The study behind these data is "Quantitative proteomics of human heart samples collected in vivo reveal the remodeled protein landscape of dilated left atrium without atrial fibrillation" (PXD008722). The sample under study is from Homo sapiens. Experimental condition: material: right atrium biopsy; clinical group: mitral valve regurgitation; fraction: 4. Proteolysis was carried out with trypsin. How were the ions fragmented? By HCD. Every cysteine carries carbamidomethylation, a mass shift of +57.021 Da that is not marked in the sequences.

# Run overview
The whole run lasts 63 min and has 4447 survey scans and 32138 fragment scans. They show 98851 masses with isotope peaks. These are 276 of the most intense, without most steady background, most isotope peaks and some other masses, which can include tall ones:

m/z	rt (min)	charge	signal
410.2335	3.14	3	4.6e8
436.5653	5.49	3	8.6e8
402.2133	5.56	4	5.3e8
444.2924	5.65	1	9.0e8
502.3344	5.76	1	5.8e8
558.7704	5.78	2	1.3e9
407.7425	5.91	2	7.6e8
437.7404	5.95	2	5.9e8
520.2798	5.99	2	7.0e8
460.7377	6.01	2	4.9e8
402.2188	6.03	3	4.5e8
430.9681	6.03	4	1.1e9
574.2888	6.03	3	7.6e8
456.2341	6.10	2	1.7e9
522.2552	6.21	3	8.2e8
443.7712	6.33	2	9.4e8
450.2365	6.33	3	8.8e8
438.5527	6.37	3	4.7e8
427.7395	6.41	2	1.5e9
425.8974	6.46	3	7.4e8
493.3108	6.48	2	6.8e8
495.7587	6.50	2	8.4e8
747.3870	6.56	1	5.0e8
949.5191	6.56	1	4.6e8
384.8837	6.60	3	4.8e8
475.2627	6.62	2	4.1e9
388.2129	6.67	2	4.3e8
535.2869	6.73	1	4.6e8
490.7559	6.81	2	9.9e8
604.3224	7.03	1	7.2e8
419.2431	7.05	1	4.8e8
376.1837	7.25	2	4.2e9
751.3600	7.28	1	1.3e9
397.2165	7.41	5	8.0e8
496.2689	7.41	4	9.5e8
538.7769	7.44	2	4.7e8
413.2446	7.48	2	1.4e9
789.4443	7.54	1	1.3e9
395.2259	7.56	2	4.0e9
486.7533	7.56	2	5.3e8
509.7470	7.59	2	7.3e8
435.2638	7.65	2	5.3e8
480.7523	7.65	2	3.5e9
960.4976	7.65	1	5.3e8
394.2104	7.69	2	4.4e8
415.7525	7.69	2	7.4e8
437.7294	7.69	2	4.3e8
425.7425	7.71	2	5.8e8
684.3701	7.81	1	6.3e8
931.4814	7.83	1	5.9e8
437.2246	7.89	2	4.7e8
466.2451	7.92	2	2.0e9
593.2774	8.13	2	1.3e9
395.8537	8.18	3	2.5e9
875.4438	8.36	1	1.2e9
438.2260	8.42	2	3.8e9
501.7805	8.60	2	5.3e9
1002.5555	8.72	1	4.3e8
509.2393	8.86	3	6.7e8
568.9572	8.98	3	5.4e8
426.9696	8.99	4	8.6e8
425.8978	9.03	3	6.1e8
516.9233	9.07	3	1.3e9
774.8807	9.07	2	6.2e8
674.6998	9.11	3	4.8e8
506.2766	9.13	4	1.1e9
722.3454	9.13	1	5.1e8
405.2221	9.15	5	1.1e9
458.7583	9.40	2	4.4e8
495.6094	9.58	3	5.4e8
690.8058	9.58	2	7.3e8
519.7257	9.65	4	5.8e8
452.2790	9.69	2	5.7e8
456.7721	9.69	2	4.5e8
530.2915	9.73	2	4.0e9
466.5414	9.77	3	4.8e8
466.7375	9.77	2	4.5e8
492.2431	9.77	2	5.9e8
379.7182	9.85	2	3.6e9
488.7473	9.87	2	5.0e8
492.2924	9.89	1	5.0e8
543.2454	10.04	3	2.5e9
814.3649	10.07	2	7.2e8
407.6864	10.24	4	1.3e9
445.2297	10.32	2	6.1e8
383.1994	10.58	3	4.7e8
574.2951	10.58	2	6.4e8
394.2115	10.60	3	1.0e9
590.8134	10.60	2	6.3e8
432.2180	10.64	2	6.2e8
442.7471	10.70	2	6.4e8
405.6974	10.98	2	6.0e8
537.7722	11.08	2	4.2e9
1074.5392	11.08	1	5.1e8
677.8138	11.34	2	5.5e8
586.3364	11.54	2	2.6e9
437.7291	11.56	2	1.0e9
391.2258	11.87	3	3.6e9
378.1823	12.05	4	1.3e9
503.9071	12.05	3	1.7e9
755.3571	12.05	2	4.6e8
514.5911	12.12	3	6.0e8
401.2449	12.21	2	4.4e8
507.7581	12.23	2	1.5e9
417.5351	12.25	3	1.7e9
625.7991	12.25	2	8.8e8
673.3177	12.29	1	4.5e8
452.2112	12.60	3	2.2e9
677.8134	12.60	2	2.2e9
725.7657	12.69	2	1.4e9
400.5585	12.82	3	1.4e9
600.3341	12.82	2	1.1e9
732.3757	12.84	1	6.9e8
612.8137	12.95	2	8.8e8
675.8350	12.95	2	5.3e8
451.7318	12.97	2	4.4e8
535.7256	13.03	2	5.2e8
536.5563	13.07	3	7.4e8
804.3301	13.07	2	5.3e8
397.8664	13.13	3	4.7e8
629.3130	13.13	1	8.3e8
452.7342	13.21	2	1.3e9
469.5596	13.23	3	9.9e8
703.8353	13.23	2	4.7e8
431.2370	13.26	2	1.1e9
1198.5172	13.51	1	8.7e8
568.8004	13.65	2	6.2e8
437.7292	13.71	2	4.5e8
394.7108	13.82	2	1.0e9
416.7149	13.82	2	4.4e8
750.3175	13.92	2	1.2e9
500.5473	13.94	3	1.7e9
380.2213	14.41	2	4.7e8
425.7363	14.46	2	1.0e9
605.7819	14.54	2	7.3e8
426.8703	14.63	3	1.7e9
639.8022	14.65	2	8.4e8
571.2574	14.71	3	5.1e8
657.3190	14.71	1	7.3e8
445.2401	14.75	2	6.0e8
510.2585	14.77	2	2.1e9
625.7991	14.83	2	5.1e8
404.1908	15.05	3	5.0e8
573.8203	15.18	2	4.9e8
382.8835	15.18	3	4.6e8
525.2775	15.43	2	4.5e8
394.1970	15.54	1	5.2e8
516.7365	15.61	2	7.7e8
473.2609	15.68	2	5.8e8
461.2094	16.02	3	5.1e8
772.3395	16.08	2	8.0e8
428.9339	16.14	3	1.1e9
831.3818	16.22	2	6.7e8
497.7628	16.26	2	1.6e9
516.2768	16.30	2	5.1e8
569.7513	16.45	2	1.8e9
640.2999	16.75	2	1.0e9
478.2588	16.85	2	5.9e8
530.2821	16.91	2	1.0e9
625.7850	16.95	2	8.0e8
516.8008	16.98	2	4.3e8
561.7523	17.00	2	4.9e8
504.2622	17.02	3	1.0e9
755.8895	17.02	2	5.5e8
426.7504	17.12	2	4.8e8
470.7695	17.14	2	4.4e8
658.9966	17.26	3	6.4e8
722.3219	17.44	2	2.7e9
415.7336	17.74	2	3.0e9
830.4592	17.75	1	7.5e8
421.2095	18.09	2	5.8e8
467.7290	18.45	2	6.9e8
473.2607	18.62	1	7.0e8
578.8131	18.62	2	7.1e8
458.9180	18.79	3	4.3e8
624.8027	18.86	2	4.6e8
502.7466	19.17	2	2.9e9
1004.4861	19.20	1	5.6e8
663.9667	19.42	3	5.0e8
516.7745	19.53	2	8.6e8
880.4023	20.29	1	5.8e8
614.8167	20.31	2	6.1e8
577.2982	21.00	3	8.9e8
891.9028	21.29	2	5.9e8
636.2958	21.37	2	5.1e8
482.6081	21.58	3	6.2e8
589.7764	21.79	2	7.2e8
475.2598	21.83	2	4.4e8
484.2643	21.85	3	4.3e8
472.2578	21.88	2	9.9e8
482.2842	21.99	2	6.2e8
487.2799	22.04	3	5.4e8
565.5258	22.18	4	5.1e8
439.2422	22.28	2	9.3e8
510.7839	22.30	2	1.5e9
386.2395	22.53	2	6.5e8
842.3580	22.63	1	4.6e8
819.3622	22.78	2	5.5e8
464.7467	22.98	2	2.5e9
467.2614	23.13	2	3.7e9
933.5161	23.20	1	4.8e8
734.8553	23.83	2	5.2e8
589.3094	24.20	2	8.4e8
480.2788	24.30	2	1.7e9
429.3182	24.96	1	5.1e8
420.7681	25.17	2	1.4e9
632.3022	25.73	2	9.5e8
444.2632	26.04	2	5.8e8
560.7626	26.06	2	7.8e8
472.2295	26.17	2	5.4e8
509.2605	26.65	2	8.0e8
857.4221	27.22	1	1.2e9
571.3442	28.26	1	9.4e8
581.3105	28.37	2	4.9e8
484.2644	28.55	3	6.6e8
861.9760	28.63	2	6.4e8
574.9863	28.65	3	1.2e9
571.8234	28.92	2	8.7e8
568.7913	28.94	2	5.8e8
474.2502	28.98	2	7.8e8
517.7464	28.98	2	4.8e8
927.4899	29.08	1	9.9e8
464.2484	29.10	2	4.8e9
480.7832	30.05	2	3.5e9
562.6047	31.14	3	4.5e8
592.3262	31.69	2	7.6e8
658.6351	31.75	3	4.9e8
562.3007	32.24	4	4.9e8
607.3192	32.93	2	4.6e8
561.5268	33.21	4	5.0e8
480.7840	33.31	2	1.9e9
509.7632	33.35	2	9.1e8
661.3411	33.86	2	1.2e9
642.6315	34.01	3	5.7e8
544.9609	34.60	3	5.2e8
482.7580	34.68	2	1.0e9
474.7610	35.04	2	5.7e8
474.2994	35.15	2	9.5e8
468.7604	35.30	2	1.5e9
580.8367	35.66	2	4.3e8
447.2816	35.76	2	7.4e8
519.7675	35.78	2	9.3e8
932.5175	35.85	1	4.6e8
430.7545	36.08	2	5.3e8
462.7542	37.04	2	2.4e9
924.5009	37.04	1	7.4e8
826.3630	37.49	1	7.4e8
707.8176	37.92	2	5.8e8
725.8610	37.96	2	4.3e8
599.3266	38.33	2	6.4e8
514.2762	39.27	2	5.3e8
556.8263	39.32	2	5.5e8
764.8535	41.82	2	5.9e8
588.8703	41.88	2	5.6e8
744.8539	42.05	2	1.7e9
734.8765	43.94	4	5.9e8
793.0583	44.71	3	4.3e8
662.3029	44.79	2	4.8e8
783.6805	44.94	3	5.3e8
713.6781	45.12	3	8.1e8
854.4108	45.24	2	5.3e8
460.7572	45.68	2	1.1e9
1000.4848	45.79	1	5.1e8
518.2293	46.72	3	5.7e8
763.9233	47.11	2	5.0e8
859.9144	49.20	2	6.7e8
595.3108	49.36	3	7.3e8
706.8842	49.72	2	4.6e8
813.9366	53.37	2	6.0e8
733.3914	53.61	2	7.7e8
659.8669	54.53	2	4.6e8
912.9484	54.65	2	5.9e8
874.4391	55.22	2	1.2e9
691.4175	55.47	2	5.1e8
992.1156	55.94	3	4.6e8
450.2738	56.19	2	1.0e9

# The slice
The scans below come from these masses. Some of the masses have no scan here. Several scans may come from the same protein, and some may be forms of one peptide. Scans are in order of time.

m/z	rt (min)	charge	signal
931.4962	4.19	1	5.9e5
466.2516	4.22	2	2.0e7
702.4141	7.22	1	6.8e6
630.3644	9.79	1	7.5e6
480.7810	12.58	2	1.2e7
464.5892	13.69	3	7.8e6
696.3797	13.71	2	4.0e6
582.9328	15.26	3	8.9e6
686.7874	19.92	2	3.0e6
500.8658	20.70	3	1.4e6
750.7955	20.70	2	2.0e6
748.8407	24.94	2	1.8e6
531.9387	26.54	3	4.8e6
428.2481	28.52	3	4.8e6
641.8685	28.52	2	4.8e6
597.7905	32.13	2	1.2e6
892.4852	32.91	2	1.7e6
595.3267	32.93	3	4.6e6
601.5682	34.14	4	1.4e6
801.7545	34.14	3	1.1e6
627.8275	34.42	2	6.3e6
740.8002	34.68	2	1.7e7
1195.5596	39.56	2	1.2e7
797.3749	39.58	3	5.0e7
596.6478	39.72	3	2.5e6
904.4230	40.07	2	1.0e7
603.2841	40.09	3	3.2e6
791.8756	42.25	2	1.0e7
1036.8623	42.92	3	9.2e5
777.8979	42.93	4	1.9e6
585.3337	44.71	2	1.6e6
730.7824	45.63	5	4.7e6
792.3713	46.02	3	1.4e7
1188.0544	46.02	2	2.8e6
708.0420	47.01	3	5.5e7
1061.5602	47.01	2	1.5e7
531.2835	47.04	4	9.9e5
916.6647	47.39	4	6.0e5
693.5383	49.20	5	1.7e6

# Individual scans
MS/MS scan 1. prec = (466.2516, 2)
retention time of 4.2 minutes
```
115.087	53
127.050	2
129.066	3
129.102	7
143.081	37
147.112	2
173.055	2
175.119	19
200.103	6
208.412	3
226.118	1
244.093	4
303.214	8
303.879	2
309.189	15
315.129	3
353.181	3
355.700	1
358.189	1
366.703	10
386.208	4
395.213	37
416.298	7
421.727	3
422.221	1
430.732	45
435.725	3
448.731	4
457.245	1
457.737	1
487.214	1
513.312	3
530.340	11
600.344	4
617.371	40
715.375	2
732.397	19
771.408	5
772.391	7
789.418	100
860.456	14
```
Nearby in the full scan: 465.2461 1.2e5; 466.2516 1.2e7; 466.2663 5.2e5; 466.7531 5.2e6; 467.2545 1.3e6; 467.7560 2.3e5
Annotation: 789.418 -> y7, 115.087 -> a2, 430.732 -> y8++, 617.371 -> y5, 395.213 -> y7++, 143.081 -> b2, 175.119 -> y1, 732.397 -> y6, 309.189 -> y5++, 860.456 -> y8, 530.340 -> y4, 366.703 -> y6++, 303.214 -> y2, 772.391 -> y7-NH3, 416.298 -> y3, 200.103 -> b3, 771.408 -> y7-H2O, 600.344 -> y5-NH3, 386.208 -> y7-H2O++, 244.093 -> internal-AGD, 129.066 -> internal-AG, 315.129 -> b4, 513.312 -> y4-NH3, 421.727 -> y8-H2O++, 715.375 -> y6-NH3, 173.055 -> internal-GD, 457.737 -> precursor-NH3++, 422.221 -> y8-NH3++, 457.245 -> precursor-H2O++, 358.189 -> y6-NH3++
Suggested sequence: AAGDSNLKR - 99%
From: Aldehyde dehydrogenase X, mitochondrial (ALDH1B1, P30837)

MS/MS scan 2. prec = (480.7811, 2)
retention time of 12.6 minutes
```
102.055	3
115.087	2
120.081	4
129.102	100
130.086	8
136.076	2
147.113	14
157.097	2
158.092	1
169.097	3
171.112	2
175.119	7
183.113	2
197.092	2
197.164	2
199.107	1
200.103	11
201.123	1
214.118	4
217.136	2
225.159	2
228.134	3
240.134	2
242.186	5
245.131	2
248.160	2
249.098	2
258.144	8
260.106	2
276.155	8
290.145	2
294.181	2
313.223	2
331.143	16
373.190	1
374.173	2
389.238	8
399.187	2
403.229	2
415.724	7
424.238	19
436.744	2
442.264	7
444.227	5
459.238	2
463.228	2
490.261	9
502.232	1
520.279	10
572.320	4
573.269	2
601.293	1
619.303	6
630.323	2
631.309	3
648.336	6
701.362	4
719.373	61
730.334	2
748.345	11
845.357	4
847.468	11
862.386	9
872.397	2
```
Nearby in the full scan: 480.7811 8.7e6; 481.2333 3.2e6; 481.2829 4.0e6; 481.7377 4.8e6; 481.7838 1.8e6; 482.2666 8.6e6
Annotation: 129.102 -> y1-H2O, 719.373 -> y6, 424.238 -> y7++, 331.143 -> internal-AQM, 147.113 -> y1, 200.103 -> internal-AQ, 847.468 -> y7, 520.279 -> y4, 130.086 -> y1-NH3, 276.155 -> y2, 258.144 -> y2-H2O, 389.238 -> y3, 415.724 -> y7-NH3++, 648.336 -> y5, 242.186 -> b2, 444.227 -> internal-AQMI, 572.320 -> b5, 701.362 -> y6-H2O, 631.309 -> y5-NH3, 102.055 -> E immonium, 225.159 -> b2-NH3, 630.323 -> y5-H2O, 313.223 -> b3, 374.173 -> internal-MIE, 459.238 -> internal-KAQM, 260.106 -> internal-QM, 217.136 -> internal-MI-CO, 245.131 -> internal-MI, 373.190 -> internal-QMI, 502.232 -> internal-QMIE
Suggested sequence: LKAQMIEK - 99%
From: Spectrin alpha chain, non-erythrocytic 1 (SPTAN1, Q13813)

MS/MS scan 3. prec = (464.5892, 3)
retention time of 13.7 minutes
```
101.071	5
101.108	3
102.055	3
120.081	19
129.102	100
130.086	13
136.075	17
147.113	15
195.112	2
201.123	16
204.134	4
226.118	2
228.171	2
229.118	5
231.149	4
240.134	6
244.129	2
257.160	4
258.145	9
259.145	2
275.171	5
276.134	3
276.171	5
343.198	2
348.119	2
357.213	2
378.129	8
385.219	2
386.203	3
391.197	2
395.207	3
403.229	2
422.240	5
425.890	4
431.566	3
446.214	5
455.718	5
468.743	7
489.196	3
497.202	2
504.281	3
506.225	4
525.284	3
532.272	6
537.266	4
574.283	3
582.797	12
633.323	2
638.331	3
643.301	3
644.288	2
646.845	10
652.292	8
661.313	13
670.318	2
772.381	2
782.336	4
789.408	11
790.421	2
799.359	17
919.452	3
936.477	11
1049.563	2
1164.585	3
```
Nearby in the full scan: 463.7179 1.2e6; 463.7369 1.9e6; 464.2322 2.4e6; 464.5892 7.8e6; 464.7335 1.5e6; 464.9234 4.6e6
Annotation: 129.102 -> y1-H2O, 120.081 -> F immonium, 147.113 -> y1, 661.313 -> y5, 130.086 -> y1-NH3, 582.797 -> y9++, 936.477 -> y7, 789.408 -> y6, 646.845 -> y10++, 258.145 -> y2-NH3, 468.743 -> y7++, 532.272 -> y4, 101.071 -> Q immonium, 275.171 -> y2, 257.160 -> y2-H2O, 102.055 -> E immonium, 643.301 -> y5-H2O, 525.284 -> y8++, 504.281 -> internal-KDIF, 638.331 -> y10-NH3++, 395.207 -> y6++, 386.203 -> y3-NH3, 574.283 -> y9-NH3++, 101.108 -> K immonium, 919.452 -> y7-NH3, 431.566 -> y10+++, 1164.585 -> y9, 385.219 -> y3-H2O, 343.198 -> b3, 1049.563 -> y8, 228.171 -> b2, 403.229 -> y3, 357.213 -> internal-KDI, 772.381 -> y6-NH3, 644.288 -> y5-NH3
Suggested sequence: VKDIFKEEQQK - 99%
From: Glycerol-3-phosphate acyltransferase 3 (GPAT3, Q53EU6)

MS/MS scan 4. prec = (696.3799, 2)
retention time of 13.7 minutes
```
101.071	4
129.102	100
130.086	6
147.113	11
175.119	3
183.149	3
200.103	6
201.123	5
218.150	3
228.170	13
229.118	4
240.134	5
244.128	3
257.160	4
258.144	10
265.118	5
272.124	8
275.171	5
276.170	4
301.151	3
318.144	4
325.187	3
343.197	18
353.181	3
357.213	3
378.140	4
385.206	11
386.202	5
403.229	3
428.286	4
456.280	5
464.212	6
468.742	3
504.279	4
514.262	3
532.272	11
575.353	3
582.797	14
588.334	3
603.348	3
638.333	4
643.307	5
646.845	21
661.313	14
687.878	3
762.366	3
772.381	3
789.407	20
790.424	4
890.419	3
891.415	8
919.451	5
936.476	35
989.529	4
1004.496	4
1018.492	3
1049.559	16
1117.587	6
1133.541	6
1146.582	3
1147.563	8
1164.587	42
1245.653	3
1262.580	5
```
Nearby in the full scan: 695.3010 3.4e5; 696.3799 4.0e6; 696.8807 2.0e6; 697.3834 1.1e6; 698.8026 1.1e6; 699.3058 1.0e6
Same neutral mass as scan 3, at another charge and at about the same time. Shared peaks include that scan's y5, y6, y7, y7++, y8, y9, y9++ and y10++.
Annotation: 129.102 -> y1-H2O, 1164.587 -> y9, 936.476 -> y7, 646.845 -> y10++, 789.407 -> y6, 343.197 -> b3, 1049.559 -> y8, 661.313 -> y5, 582.797 -> y9++, 228.170 -> b2, 532.272 -> y4, 147.113 -> y1, 258.144 -> y2-NH3, 1147.563 -> y9-NH3, 130.086 -> y1-NH3, 1117.587 -> b9, 201.123 -> internal-DI-CO, 643.307 -> y5-H2O, 456.280 -> b4, 386.202 -> y3-NH3, 919.451 -> y7-NH3, 275.171 -> y2, 101.071 -> Q immonium, 638.333 -> y10-NH3++, 428.286 -> a4, 276.170 -> internal-FK, 989.529 -> b8, 257.160 -> y2-H2O, 504.279 -> internal-KDIF, 229.118 -> internal-DI, 357.213 -> internal-KDI, 403.229 -> y3, 1146.582 -> y9-H2O, 1245.653 -> b10, 514.262 -> y4-H2O, 772.381 -> y6-NH3, 603.348 -> b5, 244.128 -> internal-KD, 468.742 -> y7++, 575.353 -> a5, 325.187 -> b3-H2O
Suggested sequence: VKDIFKEEQQK - 99%
From: Glycerol-3-phosphate acyltransferase 3 (GPAT3, Q53EU6)

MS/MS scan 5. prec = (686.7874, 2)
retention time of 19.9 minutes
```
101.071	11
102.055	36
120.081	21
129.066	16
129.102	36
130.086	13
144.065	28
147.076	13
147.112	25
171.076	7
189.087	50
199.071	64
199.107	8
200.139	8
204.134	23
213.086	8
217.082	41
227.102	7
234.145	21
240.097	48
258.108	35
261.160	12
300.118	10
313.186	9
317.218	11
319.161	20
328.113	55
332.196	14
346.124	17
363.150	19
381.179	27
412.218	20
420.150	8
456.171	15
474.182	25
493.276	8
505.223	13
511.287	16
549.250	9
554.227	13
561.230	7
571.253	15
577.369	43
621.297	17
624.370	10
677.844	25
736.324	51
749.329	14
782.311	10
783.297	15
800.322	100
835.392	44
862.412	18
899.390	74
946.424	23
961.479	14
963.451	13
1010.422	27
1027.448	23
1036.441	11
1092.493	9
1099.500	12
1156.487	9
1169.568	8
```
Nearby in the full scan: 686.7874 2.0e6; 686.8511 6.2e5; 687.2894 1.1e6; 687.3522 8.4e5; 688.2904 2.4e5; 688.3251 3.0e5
Annotation: 800.322 -> y6, 899.390 -> y7, 199.071 -> b2-H2O, 328.113 -> b3-H2O, 736.324 -> y6-CH4SO, 189.087 -> a2, 240.097 -> internal-EQ-H2O, 835.392 -> y7-CH4SO, 217.082 -> b2, 129.102 -> y1-H2O, 102.055 -> E immonium, 258.108 -> internal-EQ, 1010.422 -> y8-NH3, 381.179 -> y3, 474.182 -> b4, 147.112 -> y1, 1027.448 -> y8, 234.145 -> y2, 621.297 -> y5-CH4SO, 346.124 -> b3, 783.297 -> y6-NH3, 571.253 -> y4, 456.171 -> b4-H2O, 505.223 -> y8-H2O++, 554.227 -> y4-NH3, 130.086 -> y1-NH3, 963.451 -> y8-CH4SO, 101.071 -> Q immonium, 782.311 -> y6-H2O, 1156.487 -> y9, 1092.493 -> y9-CH4SO, 420.150 -> internal-DNW(kyn)
Suggested sequence: DTEQVDNW(kyn)M(ox)SK - 90%
From: Spectrin alpha chain, non-erythrocytic 1 (SPTAN1, Q13813)

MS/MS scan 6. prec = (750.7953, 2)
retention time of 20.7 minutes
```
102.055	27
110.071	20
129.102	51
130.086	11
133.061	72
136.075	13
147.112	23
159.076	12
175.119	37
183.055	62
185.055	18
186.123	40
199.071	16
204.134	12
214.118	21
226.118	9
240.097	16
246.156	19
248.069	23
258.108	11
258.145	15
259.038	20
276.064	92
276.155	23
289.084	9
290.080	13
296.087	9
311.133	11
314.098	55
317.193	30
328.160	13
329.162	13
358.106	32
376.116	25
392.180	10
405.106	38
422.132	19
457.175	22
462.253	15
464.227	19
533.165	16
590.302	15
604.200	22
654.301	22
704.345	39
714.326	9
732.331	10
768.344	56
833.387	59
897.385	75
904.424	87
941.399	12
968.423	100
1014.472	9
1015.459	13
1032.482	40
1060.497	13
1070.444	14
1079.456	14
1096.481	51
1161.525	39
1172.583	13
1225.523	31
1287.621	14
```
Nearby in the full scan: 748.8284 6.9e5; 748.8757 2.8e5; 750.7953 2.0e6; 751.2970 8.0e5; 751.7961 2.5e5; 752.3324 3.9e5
Annotation: 968.423 -> y8, 276.064 -> b2, 904.424 -> y8-CH4SO, 897.385 -> y7, 833.387 -> y7-CH4SO, 768.344 -> y6, 1096.481 -> y9, 1032.482 -> y9-CH4SO, 1161.525 -> y10-CH4SO, 704.345 -> y6-CH4SO, 405.106 -> b3, 175.119 -> y1, 1225.523 -> y10, 317.193 -> y3, 102.055 -> E immonium, 248.069 -> a2, 654.301 -> y5, 604.200 -> b5, 464.227 -> y4, 246.156 -> y2, 533.165 -> b4, 590.302 -> y5-CH4SO, 1079.456 -> y9-NH3
Suggested sequence: DCEQAENW(kyn)M(ox)AAR - 90%
From: Spectrin alpha chain, non-erythrocytic 1 (SPTAN1, Q13813)

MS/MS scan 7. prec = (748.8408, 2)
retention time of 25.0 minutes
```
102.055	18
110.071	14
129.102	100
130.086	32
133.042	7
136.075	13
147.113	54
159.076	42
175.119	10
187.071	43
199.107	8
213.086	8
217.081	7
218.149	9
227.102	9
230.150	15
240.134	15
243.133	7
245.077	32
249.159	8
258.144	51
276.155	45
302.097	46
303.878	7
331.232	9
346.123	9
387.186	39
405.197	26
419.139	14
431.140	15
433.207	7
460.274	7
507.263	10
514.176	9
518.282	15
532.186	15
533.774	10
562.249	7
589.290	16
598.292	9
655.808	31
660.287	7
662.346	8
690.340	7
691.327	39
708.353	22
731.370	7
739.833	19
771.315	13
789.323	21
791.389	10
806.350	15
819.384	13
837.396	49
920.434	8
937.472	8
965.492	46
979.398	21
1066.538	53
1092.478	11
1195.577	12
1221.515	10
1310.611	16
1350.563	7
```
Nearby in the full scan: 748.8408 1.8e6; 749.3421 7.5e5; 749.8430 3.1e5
Annotation: 129.102 -> y1-H2O, 147.113 -> y1, 1066.538 -> y8, 258.144 -> y2-H2O, 837.396 -> y6, 302.097 -> b3, 965.492 -> y7, 276.155 -> y2, 187.071 -> b2, 159.076 -> a2, 691.327 -> y11++, 387.186 -> y3-H2O, 245.077 -> internal-DE, 130.086 -> y1-NH3, 655.808 -> y10++, 405.197 -> y3, 708.353 -> y5, 789.323 -> b7, 979.398 -> b8, 739.833 -> precursor-H2O++, 102.055 -> E immonium, 589.290 -> y9-H2O++, 1310.611 -> y10, 532.186 -> b5, 230.150 -> internal-TK, 431.140 -> b4, 518.282 -> y4, 819.384 -> y6-H2O, 771.315 -> b7-H2O, 1195.577 -> y9, 1092.478 -> b9, 533.774 -> y8++, 1221.515 -> b10, 598.292 -> y9++, 514.176 -> b5-H2O, 346.123 -> internal-DET, 690.340 -> y5-H2O, 243.133 -> internal-IE, 433.207 -> internal-EW(kyn)I, 660.287 -> b6, 562.249 -> internal-EW(kyn)IE, 1350.563 -> b11, 217.081 -> internal-DE-CO
Suggested sequence: DADETKEW(kyn)IEEK - 90%
From: Spectrin alpha chain, non-erythrocytic 1 (SPTAN1, Q13813)

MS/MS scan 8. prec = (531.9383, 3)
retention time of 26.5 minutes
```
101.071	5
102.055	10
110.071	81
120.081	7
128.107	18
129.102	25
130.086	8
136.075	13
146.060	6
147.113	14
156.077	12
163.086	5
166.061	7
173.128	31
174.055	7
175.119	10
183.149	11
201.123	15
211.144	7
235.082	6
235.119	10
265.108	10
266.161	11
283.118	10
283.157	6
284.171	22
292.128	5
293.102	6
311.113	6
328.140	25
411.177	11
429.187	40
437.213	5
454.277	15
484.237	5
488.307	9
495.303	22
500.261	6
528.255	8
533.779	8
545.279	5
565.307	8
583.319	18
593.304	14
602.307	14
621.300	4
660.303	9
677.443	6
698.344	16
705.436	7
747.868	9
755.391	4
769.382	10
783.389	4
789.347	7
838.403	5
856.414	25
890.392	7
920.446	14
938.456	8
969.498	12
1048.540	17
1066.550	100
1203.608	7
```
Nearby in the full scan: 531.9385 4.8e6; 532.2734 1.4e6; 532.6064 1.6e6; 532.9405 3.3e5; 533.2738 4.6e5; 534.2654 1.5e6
Annotation: 1066.550 -> y10, 110.071 -> H immonium, 429.187 -> internal-TW(kyn)H, 173.128 -> a2, 328.140 -> internal-W(kyn)H, 856.414 -> y8, 129.102 -> y1-H2O, 284.171 -> y2, 583.319 -> y5, 1048.540 -> y10-H2O, 698.344 -> y6, 454.277 -> y4, 201.123 -> b2, 147.113 -> y1, 602.307 -> y11++, 593.304 -> y11-H2O++, 969.498 -> y9, 183.149 -> internal-PL-CO, 411.177 -> internal-TW(kyn)H-H2O, 266.161 -> y2-H2O, 102.055 -> E immonium, 769.382 -> y7, 235.119 -> internal-HP, 747.868 -> y13++, 533.779 -> y10++, 130.086 -> y1-NH3, 528.255 -> b4, 565.307 -> y5-H2O, 1203.608 -> y11, 211.144 -> internal-PL, 500.261 -> a4, 283.157 -> y5-H2O++, 484.237 -> internal-PLSAD, 292.128 -> internal-TW(kyn), 838.403 -> y8-H2O, 437.213 -> internal-EGLH
Suggested sequence: VTW(kyn)HPLSADEGLHK - 90%
From: Collagen alpha-1(XIV) chain (COL14A1, Q05707)

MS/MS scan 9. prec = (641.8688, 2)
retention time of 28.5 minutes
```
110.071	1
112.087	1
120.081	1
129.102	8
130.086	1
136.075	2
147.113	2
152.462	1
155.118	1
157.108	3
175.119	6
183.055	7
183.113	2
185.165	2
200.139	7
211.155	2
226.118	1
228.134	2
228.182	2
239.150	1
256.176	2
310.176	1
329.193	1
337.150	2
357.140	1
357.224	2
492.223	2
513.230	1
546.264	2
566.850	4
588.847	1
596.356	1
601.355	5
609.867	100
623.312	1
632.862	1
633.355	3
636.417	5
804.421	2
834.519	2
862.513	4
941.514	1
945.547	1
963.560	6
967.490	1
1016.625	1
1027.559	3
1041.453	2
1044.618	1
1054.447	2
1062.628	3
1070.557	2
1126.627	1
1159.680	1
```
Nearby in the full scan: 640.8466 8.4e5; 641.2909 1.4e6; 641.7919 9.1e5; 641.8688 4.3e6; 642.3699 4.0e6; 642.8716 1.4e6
Annotation: 609.867 -> precursor-CH4SO++, 963.560 -> y9-CH4SO, 175.119 -> y1, 636.417 -> b6, 862.513 -> b8, 1062.628 -> y10-CH4SO, 1027.559 -> y9, 157.108 -> y1-H2O, 633.355 -> precursor-NH3++, 256.176 -> b2, 228.182 -> a2, 834.519 -> a8, 357.224 -> y3-CH4SO, 632.862 -> precursor-H2O++, 945.547 -> b9-CH4SO, 239.150 -> b2-NH3, 1126.627 -> y10, 112.087 -> R-NH3 immonium, 1044.618 -> b10-CH4SO
Suggested sequence: RVPVALPEM(ox)VR - 90%
From: Spermatogenesis-associated protein 20 (SPATA20, Q8TB22)

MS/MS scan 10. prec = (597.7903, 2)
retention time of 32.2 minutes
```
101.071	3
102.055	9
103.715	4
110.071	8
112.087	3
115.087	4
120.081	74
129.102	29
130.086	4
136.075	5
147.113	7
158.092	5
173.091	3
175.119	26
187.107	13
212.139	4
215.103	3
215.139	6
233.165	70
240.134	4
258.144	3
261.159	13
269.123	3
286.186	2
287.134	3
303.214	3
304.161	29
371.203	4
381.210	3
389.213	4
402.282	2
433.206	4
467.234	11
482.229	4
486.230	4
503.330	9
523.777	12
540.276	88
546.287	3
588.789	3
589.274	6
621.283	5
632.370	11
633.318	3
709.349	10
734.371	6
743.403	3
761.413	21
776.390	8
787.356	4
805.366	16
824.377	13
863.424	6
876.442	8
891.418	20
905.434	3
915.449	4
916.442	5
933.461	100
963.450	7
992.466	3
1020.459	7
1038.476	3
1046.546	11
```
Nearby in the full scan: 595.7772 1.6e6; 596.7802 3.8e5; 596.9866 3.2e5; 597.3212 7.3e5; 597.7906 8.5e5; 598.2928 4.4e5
Annotation: 540.276 -> y8++, 304.161 -> y2, 175.119 -> y1, 891.418 -> b7, 824.377 -> y6, 187.107 -> a2, 709.349 -> y5, 102.055 -> E immonium, 1020.459 -> b8, 963.450 -> y7-NH3, 863.424 -> a7, 589.274 -> precursor-NH3++, 158.092 -> y1-NH3, 136.075 -> Y immonium, 486.230 -> b4, 371.203 -> b3, 433.206 -> y3, 482.229 -> y7-NH3++, 992.466 -> a8, 215.103 -> b2, 112.087 -> R-NH3 immonium, 546.287 -> y4, 287.134 -> y2-NH3, 588.789 -> precursor-H2O++
Suggested sequence: DVRDYLEER - 99%
From: Selenocysteine lyase (SCLY, Q96I15)

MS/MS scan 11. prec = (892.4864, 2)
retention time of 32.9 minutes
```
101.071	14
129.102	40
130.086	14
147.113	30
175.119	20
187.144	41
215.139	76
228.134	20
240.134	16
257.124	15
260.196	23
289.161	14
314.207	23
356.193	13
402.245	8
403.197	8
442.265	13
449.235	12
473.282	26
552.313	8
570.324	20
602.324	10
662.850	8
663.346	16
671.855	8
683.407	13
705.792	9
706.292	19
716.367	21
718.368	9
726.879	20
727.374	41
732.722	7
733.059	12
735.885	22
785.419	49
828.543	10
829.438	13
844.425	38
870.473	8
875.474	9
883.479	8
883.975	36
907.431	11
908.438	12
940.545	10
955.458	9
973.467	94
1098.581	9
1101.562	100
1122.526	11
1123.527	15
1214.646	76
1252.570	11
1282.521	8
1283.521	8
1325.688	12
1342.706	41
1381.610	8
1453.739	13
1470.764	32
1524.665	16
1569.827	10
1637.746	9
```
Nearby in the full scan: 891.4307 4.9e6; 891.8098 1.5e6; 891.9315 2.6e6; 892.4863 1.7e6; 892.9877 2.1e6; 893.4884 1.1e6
Annotation: 1101.562 -> y9, 973.467 -> y8, 1214.646 -> y10, 215.139 -> b2, 785.419 -> y13++, 1342.706 -> y11, 727.374 -> y12-NH3++, 187.144 -> a2, 844.425 -> y7, 883.975 -> precursor-NH3++, 1470.764 -> y12, 473.282 -> y4, 314.207 -> b3, 735.885 -> y12++, 716.367 -> y6, 228.134 -> internal-VQ, 726.879 -> y12-H2O++, 570.324 -> b5, 175.119 -> y1, 663.346 -> y11-NH3++, 257.124 -> internal-QQ, 101.071 -> Q immonium, 289.161 -> y2, 356.193 -> internal-VQQ, 442.265 -> b4, 1453.739 -> y12-NH3, 683.407 -> b6, 1325.688 -> y11-NH3, 940.545 -> b8, 1569.827 -> y13, 602.324 -> y5, 955.458 -> y8-H2O, 402.245 -> y3, 552.313 -> b5-H2O, 883.479 -> precursor-H2O++, 662.850 -> y11-H2O++, 671.855 -> y11++
Suggested sequence: TLVQQLKEQNEALNR - 99%
From: FYVE and coiled-coil domain-containing protein 1 (FYCO1, Q9BQS8)

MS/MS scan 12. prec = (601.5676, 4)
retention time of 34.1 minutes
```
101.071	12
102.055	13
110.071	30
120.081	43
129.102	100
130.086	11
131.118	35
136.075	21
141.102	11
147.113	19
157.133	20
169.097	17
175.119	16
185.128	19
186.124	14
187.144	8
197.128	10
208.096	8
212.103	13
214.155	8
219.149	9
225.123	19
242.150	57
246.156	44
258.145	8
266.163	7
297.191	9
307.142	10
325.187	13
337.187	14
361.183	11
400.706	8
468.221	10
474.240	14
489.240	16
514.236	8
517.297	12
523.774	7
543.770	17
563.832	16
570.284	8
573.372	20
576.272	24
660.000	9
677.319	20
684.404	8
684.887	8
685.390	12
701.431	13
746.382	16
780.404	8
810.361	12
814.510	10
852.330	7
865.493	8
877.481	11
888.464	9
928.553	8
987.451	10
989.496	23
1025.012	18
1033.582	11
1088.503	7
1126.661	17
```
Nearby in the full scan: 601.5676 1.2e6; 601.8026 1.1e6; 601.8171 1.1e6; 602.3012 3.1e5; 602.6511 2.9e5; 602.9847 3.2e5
Annotation: 129.102 -> y1-H2O, 242.150 -> b2, 989.496 -> y17++, 136.075 -> Y immonium, 573.372 -> y5, 147.113 -> y1, 225.123 -> b2-NH3, 1025.012 -> y18++, 1126.661 -> y10, 563.832 -> y10++, 701.431 -> y6, 102.055 -> E immonium, 101.071 -> Q immonium, 685.390 -> y12++, 130.086 -> y1-NH3, 814.510 -> y7, 660.000 -> y17+++, 888.464 -> y15++, 214.155 -> a2, 928.553 -> y8, 684.404 -> y6-NH3, 258.145 -> y2-NH3
Suggested sequence: LQIASDENYKDPTNLQGKLQK - 99%
From: Spectrin alpha chain, non-erythrocytic 1 (SPTAN1, Q13813)

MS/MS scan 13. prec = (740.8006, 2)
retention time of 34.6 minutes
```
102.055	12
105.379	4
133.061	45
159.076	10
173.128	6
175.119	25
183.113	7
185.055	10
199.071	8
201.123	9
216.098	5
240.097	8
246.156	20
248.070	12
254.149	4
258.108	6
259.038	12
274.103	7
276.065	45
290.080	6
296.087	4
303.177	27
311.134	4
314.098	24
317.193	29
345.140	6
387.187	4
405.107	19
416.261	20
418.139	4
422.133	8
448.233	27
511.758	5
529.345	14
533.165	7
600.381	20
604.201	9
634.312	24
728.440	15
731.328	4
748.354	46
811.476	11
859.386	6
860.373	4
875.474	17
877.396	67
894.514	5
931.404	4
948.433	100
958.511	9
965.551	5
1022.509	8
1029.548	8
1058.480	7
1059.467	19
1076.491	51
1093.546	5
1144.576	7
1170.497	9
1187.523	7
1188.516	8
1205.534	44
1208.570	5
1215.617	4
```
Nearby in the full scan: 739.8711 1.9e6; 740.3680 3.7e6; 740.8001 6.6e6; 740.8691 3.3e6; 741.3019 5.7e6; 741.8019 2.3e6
Relative to scan 6, this peptide measures about 19.99 Da lighter. The peaks in common include scan 6's b2, b3, b4, b5, y1, y2 and y3. Moved by the same mass: scan 6's y5 to 634.312, y6 to 748.354, y7 to 877.396, y8 to 948.433, y9 to 1076.491.
Annotation: 948.433 -> y8, 877.396 -> y7, 1076.491 -> y9, 748.354 -> y6, 276.065 -> b2, 1205.534 -> y10, 317.193 -> y3, 448.233 -> y4, 175.119 -> y1, 634.312 -> y5, 246.156 -> y2, 1059.467 -> y9-NH3, 405.107 -> b3, 248.070 -> a2, 102.055 -> E immonium, 604.201 -> b5, 240.097 -> internal-EQ-H2O, 1188.516 -> y10-NH3, 1187.523 -> y10-H2O, 1058.480 -> y9-H2O, 533.165 -> b4, 258.108 -> internal-EQ, 290.080 -> internal-CE, 859.386 -> y7-H2O, 418.139 -> internal-CEQ, 931.404 -> y8-NH3, 731.328 -> y6-NH3, 860.373 -> y7-NH3
Suggested sequence: DCEQAENWMAAR - 99%
From: Spectrin alpha chain, non-erythrocytic 1 (SPTAN1, Q13813)
Probably mixed in: ISADAM(ox)M(ox)QALLGAR, 2+, precursor 740.37. Ions: 201.123 -> b2, 303.177 -> y3, 387.187 -> b4, 416.261 -> y4, 529.345 -> y5, 600.381 -> y6, 728.440 -> y7, 875.474 -> y8, 1022.509 -> y9, 1093.546 -> y10, 1208.570 -> y11

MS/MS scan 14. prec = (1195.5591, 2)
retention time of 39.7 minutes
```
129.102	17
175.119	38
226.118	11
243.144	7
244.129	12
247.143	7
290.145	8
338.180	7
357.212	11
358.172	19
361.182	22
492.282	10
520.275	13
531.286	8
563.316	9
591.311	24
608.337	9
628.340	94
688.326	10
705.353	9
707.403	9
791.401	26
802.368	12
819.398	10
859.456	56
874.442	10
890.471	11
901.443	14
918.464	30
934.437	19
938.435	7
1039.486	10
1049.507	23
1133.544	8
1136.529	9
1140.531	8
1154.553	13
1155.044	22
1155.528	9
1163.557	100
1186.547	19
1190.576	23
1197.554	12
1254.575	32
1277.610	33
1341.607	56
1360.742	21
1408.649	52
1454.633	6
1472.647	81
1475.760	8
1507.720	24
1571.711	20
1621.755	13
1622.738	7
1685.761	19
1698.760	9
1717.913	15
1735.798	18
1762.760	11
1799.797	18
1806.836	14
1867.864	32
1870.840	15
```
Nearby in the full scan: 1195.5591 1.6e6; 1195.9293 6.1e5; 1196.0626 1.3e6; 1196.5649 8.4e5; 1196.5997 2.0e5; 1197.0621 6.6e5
Annotation: 1163.557 -> precursor-CH4SO++, 628.340 -> y6, 1472.647 -> y14, 1341.607 -> y13, 1408.649 -> y14-CH4SO, 175.119 -> y1, 1277.610 -> y13-CH4SO, 1254.575 -> y12, 918.464 -> b8, 791.401 -> y7, 591.311 -> b5, 1507.720 -> y15-CH4SO, 1190.576 -> y12-CH4SO, 1049.507 -> b9, 361.182 -> y3, 1571.711 -> y15, 1186.547 -> precursor-H2O++, 1685.761 -> y16, 1735.798 -> y17-CH4SO, 1799.797 -> y17, 1870.840 -> y18, 1806.836 -> y18-CH4SO, 901.443 -> b8-NH3, 520.275 -> b4, 1621.755 -> y16-CH4SO, 1197.554 -> y11, 802.368 -> b7-NH3, 244.129 -> b2, 226.118 -> b2-H2O, 357.212 -> b3, 1762.760 -> b16, 890.471 -> a8, 874.442 -> y8-CH4SO, 1039.486 -> y9, 492.282 -> a4, 819.398 -> b7, 688.326 -> b6-NH3, 705.353 -> b6, 563.316 -> a5, 1136.529 -> b10, 1140.531 -> y10, 290.145 -> y2, 531.286 -> y5, 938.435 -> y8, 1454.633 -> y14-H2O
Suggested sequence: KDLYANNVMSGGTTM(ox)YPGIADR - 99%
From: Actin, alpha skeletal muscle (ACTA1, P68133)

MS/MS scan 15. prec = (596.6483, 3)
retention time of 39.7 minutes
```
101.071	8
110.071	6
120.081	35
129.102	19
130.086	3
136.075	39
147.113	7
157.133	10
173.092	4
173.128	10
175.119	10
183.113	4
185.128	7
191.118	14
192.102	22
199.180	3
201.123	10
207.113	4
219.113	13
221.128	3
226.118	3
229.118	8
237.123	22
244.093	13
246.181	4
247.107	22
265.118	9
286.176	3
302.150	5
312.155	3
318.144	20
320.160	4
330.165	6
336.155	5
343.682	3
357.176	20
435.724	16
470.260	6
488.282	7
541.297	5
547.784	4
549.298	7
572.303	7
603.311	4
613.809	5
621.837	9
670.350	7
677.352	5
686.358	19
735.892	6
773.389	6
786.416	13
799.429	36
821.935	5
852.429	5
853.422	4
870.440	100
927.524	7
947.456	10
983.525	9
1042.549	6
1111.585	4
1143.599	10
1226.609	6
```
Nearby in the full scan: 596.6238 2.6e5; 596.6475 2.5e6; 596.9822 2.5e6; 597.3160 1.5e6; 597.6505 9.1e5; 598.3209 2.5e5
Annotation: 870.440 -> y8, 136.075 -> Y immonium, 247.107 -> b2-H2O, 237.123 -> a2, 357.176 -> internal-LN(deam)Q, 318.144 -> b3-H2O, 686.358 -> y6, 435.724 -> y8++, 244.093 -> internal-N(deam)Q, 173.128 -> internal-SI-CO, 157.133 -> internal-AI-CO, 175.119 -> y1, 201.123 -> internal-SI, 265.118 -> b2, 983.525 -> y9, 229.118 -> internal-LN(deam), 101.071 -> Q immonium, 670.350 -> y12++, 185.128 -> internal-AI, 549.298 -> y5, 773.389 -> y7, 1226.609 -> y11, 470.260 -> internal-ILN(deam)Q, 110.071 -> H immonium, 677.352 -> b6, 613.809 -> y11++, 852.429 -> y8-H2O, 336.155 -> b3, 173.092 -> internal-TA, 853.422 -> y8-NH3, 1111.585 -> y10, 547.784 -> y10-NH3++, 183.113 -> internal-SI-H2O, 343.682 -> y6++, 286.176 -> internal-TAI
Suggested sequence: YTAILN(deam)QIPSHSSSIR - 98%
From: Collagen alpha-1(XIV) chain (COL14A1, Q05707)

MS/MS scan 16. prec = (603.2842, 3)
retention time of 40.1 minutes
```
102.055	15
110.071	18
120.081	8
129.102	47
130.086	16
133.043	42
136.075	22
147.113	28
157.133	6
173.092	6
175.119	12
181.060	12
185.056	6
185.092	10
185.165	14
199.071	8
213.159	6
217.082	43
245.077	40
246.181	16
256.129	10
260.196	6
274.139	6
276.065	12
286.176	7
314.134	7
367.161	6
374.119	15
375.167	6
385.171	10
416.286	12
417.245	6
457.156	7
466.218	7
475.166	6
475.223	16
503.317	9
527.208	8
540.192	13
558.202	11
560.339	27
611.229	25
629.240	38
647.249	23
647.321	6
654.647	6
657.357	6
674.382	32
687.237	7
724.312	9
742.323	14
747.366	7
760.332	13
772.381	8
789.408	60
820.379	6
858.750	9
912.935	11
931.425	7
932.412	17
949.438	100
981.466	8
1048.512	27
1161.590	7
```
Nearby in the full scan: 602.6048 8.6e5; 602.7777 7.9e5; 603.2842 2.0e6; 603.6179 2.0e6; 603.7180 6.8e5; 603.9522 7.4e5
Annotation: 949.438 -> y9, 789.408 -> y8, 129.102 -> y1-H2O, 217.082 -> a2, 133.043 -> C(cam) immonium, 245.077 -> b2, 629.240 -> b6-H2O, 674.382 -> y7, 147.113 -> y1, 1048.512 -> y10, 560.339 -> y6, 647.249 -> b6, 932.412 -> y9-NH3, 130.086 -> y1-NH3, 475.223 -> y9++, 246.181 -> y2, 374.119 -> b3, 102.055 -> a1, 742.323 -> b7-H2O, 185.165 -> internal-LV-CO, 760.332 -> b7, 416.286 -> y4, 276.065 -> internal-CD, 558.202 -> b5-H2O, 256.129 -> internal-TTA-H2O, 503.317 -> y5, 772.381 -> y8-NH3, 286.176 -> internal-TAL, 466.218 -> y9-H2O++, 1161.590 -> y11, 931.425 -> y9-H2O, 457.156 -> b4-H2O, 475.166 -> b4, 173.092 -> internal-TA, 213.159 -> internal-LV, 657.357 -> y7-NH3, 274.139 -> internal-TTA
Suggested sequence: EDETTALVCDNGSGLVK - 99%
From: Actin, alpha skeletal muscle (ACTA1, P68133)

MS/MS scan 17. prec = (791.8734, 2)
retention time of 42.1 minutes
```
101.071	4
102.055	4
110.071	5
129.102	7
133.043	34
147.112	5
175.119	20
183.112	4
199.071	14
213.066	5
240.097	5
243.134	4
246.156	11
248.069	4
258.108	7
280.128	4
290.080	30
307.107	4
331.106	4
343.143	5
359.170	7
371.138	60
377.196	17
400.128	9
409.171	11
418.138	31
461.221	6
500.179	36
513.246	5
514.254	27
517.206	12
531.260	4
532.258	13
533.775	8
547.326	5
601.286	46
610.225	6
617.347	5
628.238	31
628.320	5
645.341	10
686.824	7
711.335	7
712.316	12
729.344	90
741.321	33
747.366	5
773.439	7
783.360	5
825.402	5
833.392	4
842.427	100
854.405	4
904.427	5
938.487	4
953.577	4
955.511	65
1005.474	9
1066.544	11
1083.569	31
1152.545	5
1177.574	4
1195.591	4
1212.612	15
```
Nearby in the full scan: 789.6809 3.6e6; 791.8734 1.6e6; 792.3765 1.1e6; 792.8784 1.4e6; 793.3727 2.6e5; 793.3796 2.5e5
Annotation: 842.427 -> y7, 729.344 -> y6, 955.511 -> y8, 371.138 -> b3, 601.286 -> y5, 500.179 -> b4, 133.043 -> C(cam) immonium, 741.321 -> b6, 1083.569 -> y9, 418.138 -> internal-CEQ, 628.238 -> b5, 290.080 -> internal-CE, 514.254 -> y4, 175.119 -> y1, 377.196 -> y3, 1212.612 -> y10, 712.316 -> y6-NH3, 517.206 -> internal-VCEQ, 246.156 -> y2, 1066.544 -> y9-NH3, 400.128 -> internal-CEQ-H2O, 533.775 -> y9-NH3++, 258.108 -> internal-EQ, 686.824 -> y11++, 711.335 -> y6-H2O, 610.225 -> b5-H2O, 825.402 -> y7-NH3, 343.143 -> a3, 240.097 -> internal-EQ-H2O, 110.071 -> H immonium, 783.360 -> precursor-NH3++, 1195.591 -> y10-NH3, 938.487 -> y8-NH3, 101.071 -> Q immonium, 183.112 -> a2, 102.055 -> E immonium, 854.405 -> b7
Suggested sequence: (pyro)-QVCEQLIQSHMAR - 99%
From: Collagen alpha-1(XIV) chain (COL14A1, Q05707)

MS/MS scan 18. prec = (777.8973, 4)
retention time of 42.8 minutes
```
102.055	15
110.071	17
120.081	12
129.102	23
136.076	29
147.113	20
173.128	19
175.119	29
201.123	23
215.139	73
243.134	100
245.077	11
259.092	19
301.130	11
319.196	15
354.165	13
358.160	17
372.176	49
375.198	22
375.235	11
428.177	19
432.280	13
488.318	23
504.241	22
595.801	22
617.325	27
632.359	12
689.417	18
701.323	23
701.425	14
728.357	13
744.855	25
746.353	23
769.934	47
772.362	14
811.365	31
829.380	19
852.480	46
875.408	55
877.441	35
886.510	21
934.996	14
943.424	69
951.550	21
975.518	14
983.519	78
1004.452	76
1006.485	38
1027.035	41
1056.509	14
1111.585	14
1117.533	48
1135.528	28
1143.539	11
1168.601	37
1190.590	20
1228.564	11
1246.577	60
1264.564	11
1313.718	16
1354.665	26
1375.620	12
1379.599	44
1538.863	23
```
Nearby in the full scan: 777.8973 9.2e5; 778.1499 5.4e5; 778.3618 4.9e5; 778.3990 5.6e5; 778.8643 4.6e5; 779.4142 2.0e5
Annotation: 983.519 -> y18++, 943.424 -> b9, 769.934 -> y14++, 1027.035 -> y19++, 811.365 -> b8-H2O, 136.076 -> Y immonium, 175.119 -> y1, 701.323 -> b6, 488.318 -> y4, 1538.863 -> y14, 886.510 -> y8, 428.177 -> internal-PSQD, 829.380 -> b8, 110.071 -> H immonium, 1313.718 -> y12, 102.055 -> E immonium, 772.362 -> b7, 1056.509 -> b10, 701.425 -> y6, 934.996 -> y17++, 375.235 -> y3, 1143.539 -> b11, 301.130 -> b2
Suggested sequence: HYGLTEAGNISPSQDPKGELQGQNVLTVR - 99%
From: Spermatogenesis-associated protein 20 (SPATA20, Q8TB22)

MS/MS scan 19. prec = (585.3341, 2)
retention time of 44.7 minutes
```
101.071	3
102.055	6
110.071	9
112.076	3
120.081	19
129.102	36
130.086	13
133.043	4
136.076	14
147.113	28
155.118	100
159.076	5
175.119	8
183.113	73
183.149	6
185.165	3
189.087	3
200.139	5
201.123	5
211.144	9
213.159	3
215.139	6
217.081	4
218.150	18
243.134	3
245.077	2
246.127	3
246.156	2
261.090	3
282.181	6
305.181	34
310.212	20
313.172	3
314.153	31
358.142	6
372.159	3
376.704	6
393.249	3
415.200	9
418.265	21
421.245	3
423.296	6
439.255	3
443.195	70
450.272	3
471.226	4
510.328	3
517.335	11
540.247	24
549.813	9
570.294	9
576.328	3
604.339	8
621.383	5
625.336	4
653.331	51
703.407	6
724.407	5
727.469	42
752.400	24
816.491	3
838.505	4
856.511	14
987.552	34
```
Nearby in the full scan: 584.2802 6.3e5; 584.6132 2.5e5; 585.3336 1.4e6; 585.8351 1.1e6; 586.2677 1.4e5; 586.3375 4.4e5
Annotation: none
Suggested sequence: no reliable match

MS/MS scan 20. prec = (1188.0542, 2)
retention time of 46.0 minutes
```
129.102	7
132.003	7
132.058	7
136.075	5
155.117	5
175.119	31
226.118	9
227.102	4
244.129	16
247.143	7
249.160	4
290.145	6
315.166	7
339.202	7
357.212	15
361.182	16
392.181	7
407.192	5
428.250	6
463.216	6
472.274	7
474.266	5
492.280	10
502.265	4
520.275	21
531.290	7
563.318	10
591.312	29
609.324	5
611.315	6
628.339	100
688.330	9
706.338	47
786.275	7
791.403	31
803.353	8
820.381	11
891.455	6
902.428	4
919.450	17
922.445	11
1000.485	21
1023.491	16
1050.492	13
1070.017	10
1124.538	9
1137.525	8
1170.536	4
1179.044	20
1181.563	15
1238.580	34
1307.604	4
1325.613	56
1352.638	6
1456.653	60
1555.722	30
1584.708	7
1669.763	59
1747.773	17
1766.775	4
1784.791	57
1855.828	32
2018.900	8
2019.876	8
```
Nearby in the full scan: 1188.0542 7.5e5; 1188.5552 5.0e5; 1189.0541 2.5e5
Against scan 14, the neutral mass is about 15.01 Da lighter. Shared peaks include scan 14's b4, b5, y1, y2, y3, y5, y6 and y7. Shifted by that mass: scan 14's b16 to 1747.773, y17 to 1784.791, y18 to 1855.828.
Annotation: 628.339 -> y6, 1456.653 -> y14, 1669.763 -> y16, 1784.791 -> y17, 1325.613 -> y13, 706.338 -> b6, 1238.580 -> y12, 1855.828 -> y18, 791.403 -> y7, 175.119 -> y1, 1555.722 -> y15, 591.312 -> b5, 520.275 -> b4, 1179.044 -> precursor-H2O++, 919.450 -> b8, 1747.773 -> b16, 244.129 -> b2, 361.182 -> y3, 1023.491 -> y9, 1181.563 -> y11, 357.212 -> b3, 1050.492 -> b9, 922.445 -> y8, 820.381 -> b7, 563.318 -> a5, 492.280 -> a4, 226.118 -> b2-H2O, 688.330 -> b6-H2O, 1124.538 -> y10, 2018.900 -> y19, 1137.525 -> b10, 803.353 -> b7-NH3, 1584.708 -> b15, 531.290 -> y5, 339.202 -> b3-H2O, 392.181 -> internal-DLY, 463.216 -> internal-DLYA, 611.315 -> y6-NH3, 290.145 -> y2, 891.455 -> a8, 136.075 -> Y immonium, 474.266 -> y4, 902.428 -> b8-NH3, 502.265 -> b4-H2O, 1766.775 -> y17-H2O, 227.102 -> b2-NH3, 1307.604 -> y13-H2O
Suggested sequence: KDLYAN(deam)NVMSGGTTMYPGIADR - 95%
From: Actin, alpha skeletal muscle (ACTA1, P68133)

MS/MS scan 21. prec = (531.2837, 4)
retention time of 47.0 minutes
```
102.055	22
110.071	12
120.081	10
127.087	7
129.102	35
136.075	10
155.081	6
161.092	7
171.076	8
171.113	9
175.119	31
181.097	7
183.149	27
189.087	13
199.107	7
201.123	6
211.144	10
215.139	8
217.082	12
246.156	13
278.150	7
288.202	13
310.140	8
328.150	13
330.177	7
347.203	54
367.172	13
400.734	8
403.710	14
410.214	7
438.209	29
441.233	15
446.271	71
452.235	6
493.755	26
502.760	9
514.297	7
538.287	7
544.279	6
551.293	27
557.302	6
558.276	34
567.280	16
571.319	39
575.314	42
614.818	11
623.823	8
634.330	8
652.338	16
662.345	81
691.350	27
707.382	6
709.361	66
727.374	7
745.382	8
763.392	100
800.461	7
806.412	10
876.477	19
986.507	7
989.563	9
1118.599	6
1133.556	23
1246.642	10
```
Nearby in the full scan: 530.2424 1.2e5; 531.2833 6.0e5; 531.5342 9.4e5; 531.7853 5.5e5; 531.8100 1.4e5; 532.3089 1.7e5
Annotation: 763.392 -> y7, 662.345 -> y6, 446.271 -> y4, 709.361 -> b8, 347.203 -> y3, 575.314 -> y5, 558.276 -> b12-H2O++, 175.119 -> y1, 438.209 -> b5, 691.350 -> b8-H2O, 551.293 -> b6, 493.755 -> b11-H2O++, 1133.556 -> b12, 102.055 -> E immonium, 876.477 -> y8, 652.338 -> b7, 567.280 -> b12++, 441.233 -> internal-PTEL, 403.710 -> b9++, 367.172 -> b4, 328.150 -> internal-PTE, 189.087 -> internal-TS, 246.156 -> y2, 110.071 -> H immonium, 217.082 -> internal-SE, 614.818 -> b13-H2O++, 1246.642 -> b13, 806.412 -> b9, 989.563 -> y9, 171.113 -> internal-PT-CO, 502.760 -> b11++, 634.330 -> b7-H2O, 215.139 -> internal-IT, 745.382 -> y7-H2O, 310.140 -> internal-PTE-H2O, 623.823 -> b13++, 171.076 -> internal-TS-H2O, 410.214 -> a5, 538.287 -> internal-PPTEL, 127.087 -> internal-GP-CO, 199.107 -> internal-PT, 330.177 -> y3-NH3, 727.374 -> y14-NH3++, 161.092 -> internal-TS-CO, 181.097 -> internal-PT-H2O, 986.507 -> b11-H2O, 707.382 -> y13++, 1118.599 -> y10, 155.081 -> internal-GP, 452.235 -> b10++, 201.123 -> internal-VT, 557.302 -> y5-H2O
Suggested sequence: ASAHAITGPPTELITSEVTAR - 99%
From: Collagen alpha-1(XIV) chain (COL14A1, Q05707)

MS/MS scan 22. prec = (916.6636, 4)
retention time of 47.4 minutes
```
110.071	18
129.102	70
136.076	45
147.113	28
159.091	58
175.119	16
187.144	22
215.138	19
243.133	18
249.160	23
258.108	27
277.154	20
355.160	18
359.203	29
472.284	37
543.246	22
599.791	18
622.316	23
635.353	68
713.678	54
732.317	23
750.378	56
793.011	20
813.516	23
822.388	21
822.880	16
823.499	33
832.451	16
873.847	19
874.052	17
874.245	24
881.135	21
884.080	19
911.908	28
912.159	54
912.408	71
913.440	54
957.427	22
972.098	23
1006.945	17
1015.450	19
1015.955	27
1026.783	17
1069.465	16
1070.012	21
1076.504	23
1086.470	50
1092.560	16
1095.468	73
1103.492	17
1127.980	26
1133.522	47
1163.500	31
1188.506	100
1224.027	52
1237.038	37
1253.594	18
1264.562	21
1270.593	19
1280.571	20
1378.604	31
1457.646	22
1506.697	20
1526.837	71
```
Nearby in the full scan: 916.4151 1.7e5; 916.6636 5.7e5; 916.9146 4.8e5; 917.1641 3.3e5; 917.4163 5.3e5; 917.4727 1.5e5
Annotation: 1188.506 -> y18++, 1095.468 -> y17++, 912.408 -> precursor-NH3++++ M+1, 635.353 -> y5, 159.091 -> W immonium, 750.378 -> y6, 912.159 -> precursor-NH3++++, 913.440 -> y7, 1224.027 -> y19++, 1086.470 -> b10-NH3, 1133.522 -> y9, 136.076 -> Y immonium, 472.284 -> y4, 1378.604 -> y11, 1163.500 -> b29+++, 359.203 -> y3, 911.908 -> precursor-H2O++++, 258.108 -> b2, 1015.955 -> y16++ M+1, 1076.504 -> y8, 249.160 -> internal-YI-CO, 732.317 -> b6-NH3, 972.098 -> y24+++, 543.246 -> b10-H2O++, 1457.646 -> y24++, 957.427 -> b9-NH3, 822.388 -> y13++, 1264.562 -> y10, 1280.571 -> y20++, 277.154 -> internal-YI, 1506.697 -> y12, 1015.450 -> y16++, 215.138 -> internal-EL-CO, 1270.593 -> b12-NH3, 110.071 -> H immonium, 243.133 -> internal-EL, 599.791 -> b11-H2O++, 355.160 -> internal-PGAE, 1006.945 -> y16-NH3++, 1103.492 -> b10, 175.119 -> y1
Suggested sequence: QEAEKYPGAELAWCQEEHKNMGYYDYISPR with an M+1 precursor - 99%
From: 2-oxoglutarate dehydrogenase-like, mitochondrial (OGDHL, Q9ULD0)

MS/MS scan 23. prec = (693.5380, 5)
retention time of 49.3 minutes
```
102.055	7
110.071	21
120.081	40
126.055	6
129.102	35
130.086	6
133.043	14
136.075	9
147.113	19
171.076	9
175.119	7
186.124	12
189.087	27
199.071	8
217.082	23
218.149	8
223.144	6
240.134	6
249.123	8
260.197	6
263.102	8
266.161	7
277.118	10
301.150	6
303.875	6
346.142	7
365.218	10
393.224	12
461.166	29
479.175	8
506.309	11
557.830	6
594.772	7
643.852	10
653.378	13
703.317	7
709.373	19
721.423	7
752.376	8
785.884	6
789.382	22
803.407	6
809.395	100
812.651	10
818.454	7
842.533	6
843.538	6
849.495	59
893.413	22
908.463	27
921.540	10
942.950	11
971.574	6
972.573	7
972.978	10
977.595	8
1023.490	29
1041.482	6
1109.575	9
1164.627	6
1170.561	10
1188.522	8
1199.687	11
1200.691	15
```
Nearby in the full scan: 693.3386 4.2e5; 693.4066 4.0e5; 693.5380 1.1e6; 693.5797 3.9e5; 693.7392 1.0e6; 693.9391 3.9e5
Annotation: 849.495 -> y7, 120.081 -> F immonium, 189.087 -> a2, 217.082 -> b2, 789.382 -> y13++, 893.413 -> b16++, 110.071 -> H immonium, 709.373 -> y12++, 133.043 -> C(cam) immonium, 653.378 -> y5, 393.224 -> y3, 942.950 -> b17++, 506.309 -> y4, 643.852 -> y11++, 972.978 -> y17++, 136.075 -> Y immonium, 199.071 -> b2-H2O, 977.595 -> y8, 175.119 -> y1, 102.055 -> E immonium, 557.830 -> y9++
Suggested sequence: SESEEKVVTYDHIGPNVCMGDHKPVFLAFR with an M+2 precursor - 90%
From: Inositol polyphosphate-5-phosphatase A (INPP5A, Q14642)

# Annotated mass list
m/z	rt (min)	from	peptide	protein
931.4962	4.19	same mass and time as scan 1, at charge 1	AAGDSNLKR	ALDH1B1
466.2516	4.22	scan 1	AAGDSNLKR	ALDH1B1
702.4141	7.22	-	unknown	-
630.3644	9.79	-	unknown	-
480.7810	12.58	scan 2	LKAQMIEK	SPTAN1
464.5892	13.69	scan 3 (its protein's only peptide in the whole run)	VKDIFKEEQQK	GPAT3 (rests on one peptide)
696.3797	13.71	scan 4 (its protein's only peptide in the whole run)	VKDIFKEEQQK	GPAT3 (rests on one peptide)
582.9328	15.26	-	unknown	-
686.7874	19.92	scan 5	DTEQVDNW(kyn)M(ox)SK	SPTAN1
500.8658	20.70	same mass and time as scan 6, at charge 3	DCEQAENW(kyn)M(ox)AAR	SPTAN1
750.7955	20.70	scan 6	DCEQAENW(kyn)M(ox)AAR	SPTAN1
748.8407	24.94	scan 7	DADETKEW(kyn)IEEK	SPTAN1
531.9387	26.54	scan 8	VTW(kyn)HPLSADEGLHK	COL14A1
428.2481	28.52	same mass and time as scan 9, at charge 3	RVPVALPEM(ox)VR	SPATA20
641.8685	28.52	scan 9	RVPVALPEM(ox)VR	SPATA20
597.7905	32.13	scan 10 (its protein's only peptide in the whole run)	DVRDYLEER	SCLY (rests on one peptide)
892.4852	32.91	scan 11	TLVQQLKEQNEALNR	FYCO1
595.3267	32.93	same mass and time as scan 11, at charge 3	TLVQQLKEQNEALNR	FYCO1
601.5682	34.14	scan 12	LQIASDENYKDPTNLQGKLQK	SPTAN1
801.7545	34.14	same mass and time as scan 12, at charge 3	LQIASDENYKDPTNLQGKLQK	SPTAN1
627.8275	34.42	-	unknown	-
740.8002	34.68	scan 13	DCEQAENWMAAR	SPTAN1
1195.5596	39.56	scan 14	KDLYANNVMSGGTTM(ox)YPGIADR	ACTA1
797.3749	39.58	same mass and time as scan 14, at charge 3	KDLYANNVMSGGTTM(ox)YPGIADR	ACTA1
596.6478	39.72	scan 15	YTAILN(deam)QIPSHSSSIR	COL14A1
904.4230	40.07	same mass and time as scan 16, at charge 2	EDETTALVCDNGSGLVK	ACTA1
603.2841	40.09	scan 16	EDETTALVCDNGSGLVK	ACTA1
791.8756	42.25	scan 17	(pyro)-QVCEQLIQSHMAR	COL14A1
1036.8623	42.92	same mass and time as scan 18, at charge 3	HYGLTEAGNISPSQDPKGELQGQNVLTVR	SPATA20
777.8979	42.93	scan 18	HYGLTEAGNISPSQDPKGELQGQNVLTVR	SPATA20
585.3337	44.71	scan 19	unknown	-
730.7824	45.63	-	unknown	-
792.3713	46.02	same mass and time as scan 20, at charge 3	KDLYAN(deam)NVMSGGTTMYPGIADR	ACTA1
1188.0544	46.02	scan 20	KDLYAN(deam)NVMSGGTTMYPGIADR	ACTA1
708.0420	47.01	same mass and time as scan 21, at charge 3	ASAHAITGPPTELITSEVTAR	COL14A1
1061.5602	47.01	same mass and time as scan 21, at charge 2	ASAHAITGPPTELITSEVTAR	COL14A1
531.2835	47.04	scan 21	ASAHAITGPPTELITSEVTAR	COL14A1
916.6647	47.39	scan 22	QEAEKYPGAELAWCQEEHKNMGYYDYISPR with an M+1 precursor	OGDHL
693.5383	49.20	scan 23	SESEEKVVTYDHIGPNVCMGDHKPVFLAFR with an M+2 precursor	INPP5A

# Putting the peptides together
- Scans 2, 5, 6, 7, 12 and 13: 5 peptides of Spectrin alpha chain, non-erythrocytic 1 (SPTAN1, Q13813). These scans cover residues 64-84, 475-485, 1241-1252, 1453-1464 and 1536-1543 of its 2472 residues.
- Scans 8, 15, 17 and 21: 4 peptides of Collagen alpha-1(XIV) chain (COL14A1, Q05707). These scans cover residues 347-367, 642-655 and 1622-1650 of its 1796 residues.
- Scans 9 and 18: 2 peptides of Spermatogenesis-associated protein 20 (SPATA20, Q8TB22). These scans cover residues 432-460 and 682-692 of its 786 residues.
- Scans 14, 16 and 20: 2 peptides of Actin, alpha skeletal muscle (ACTA1, P68133). These scans cover residues 4-20 and 293-314 of its 377 residues.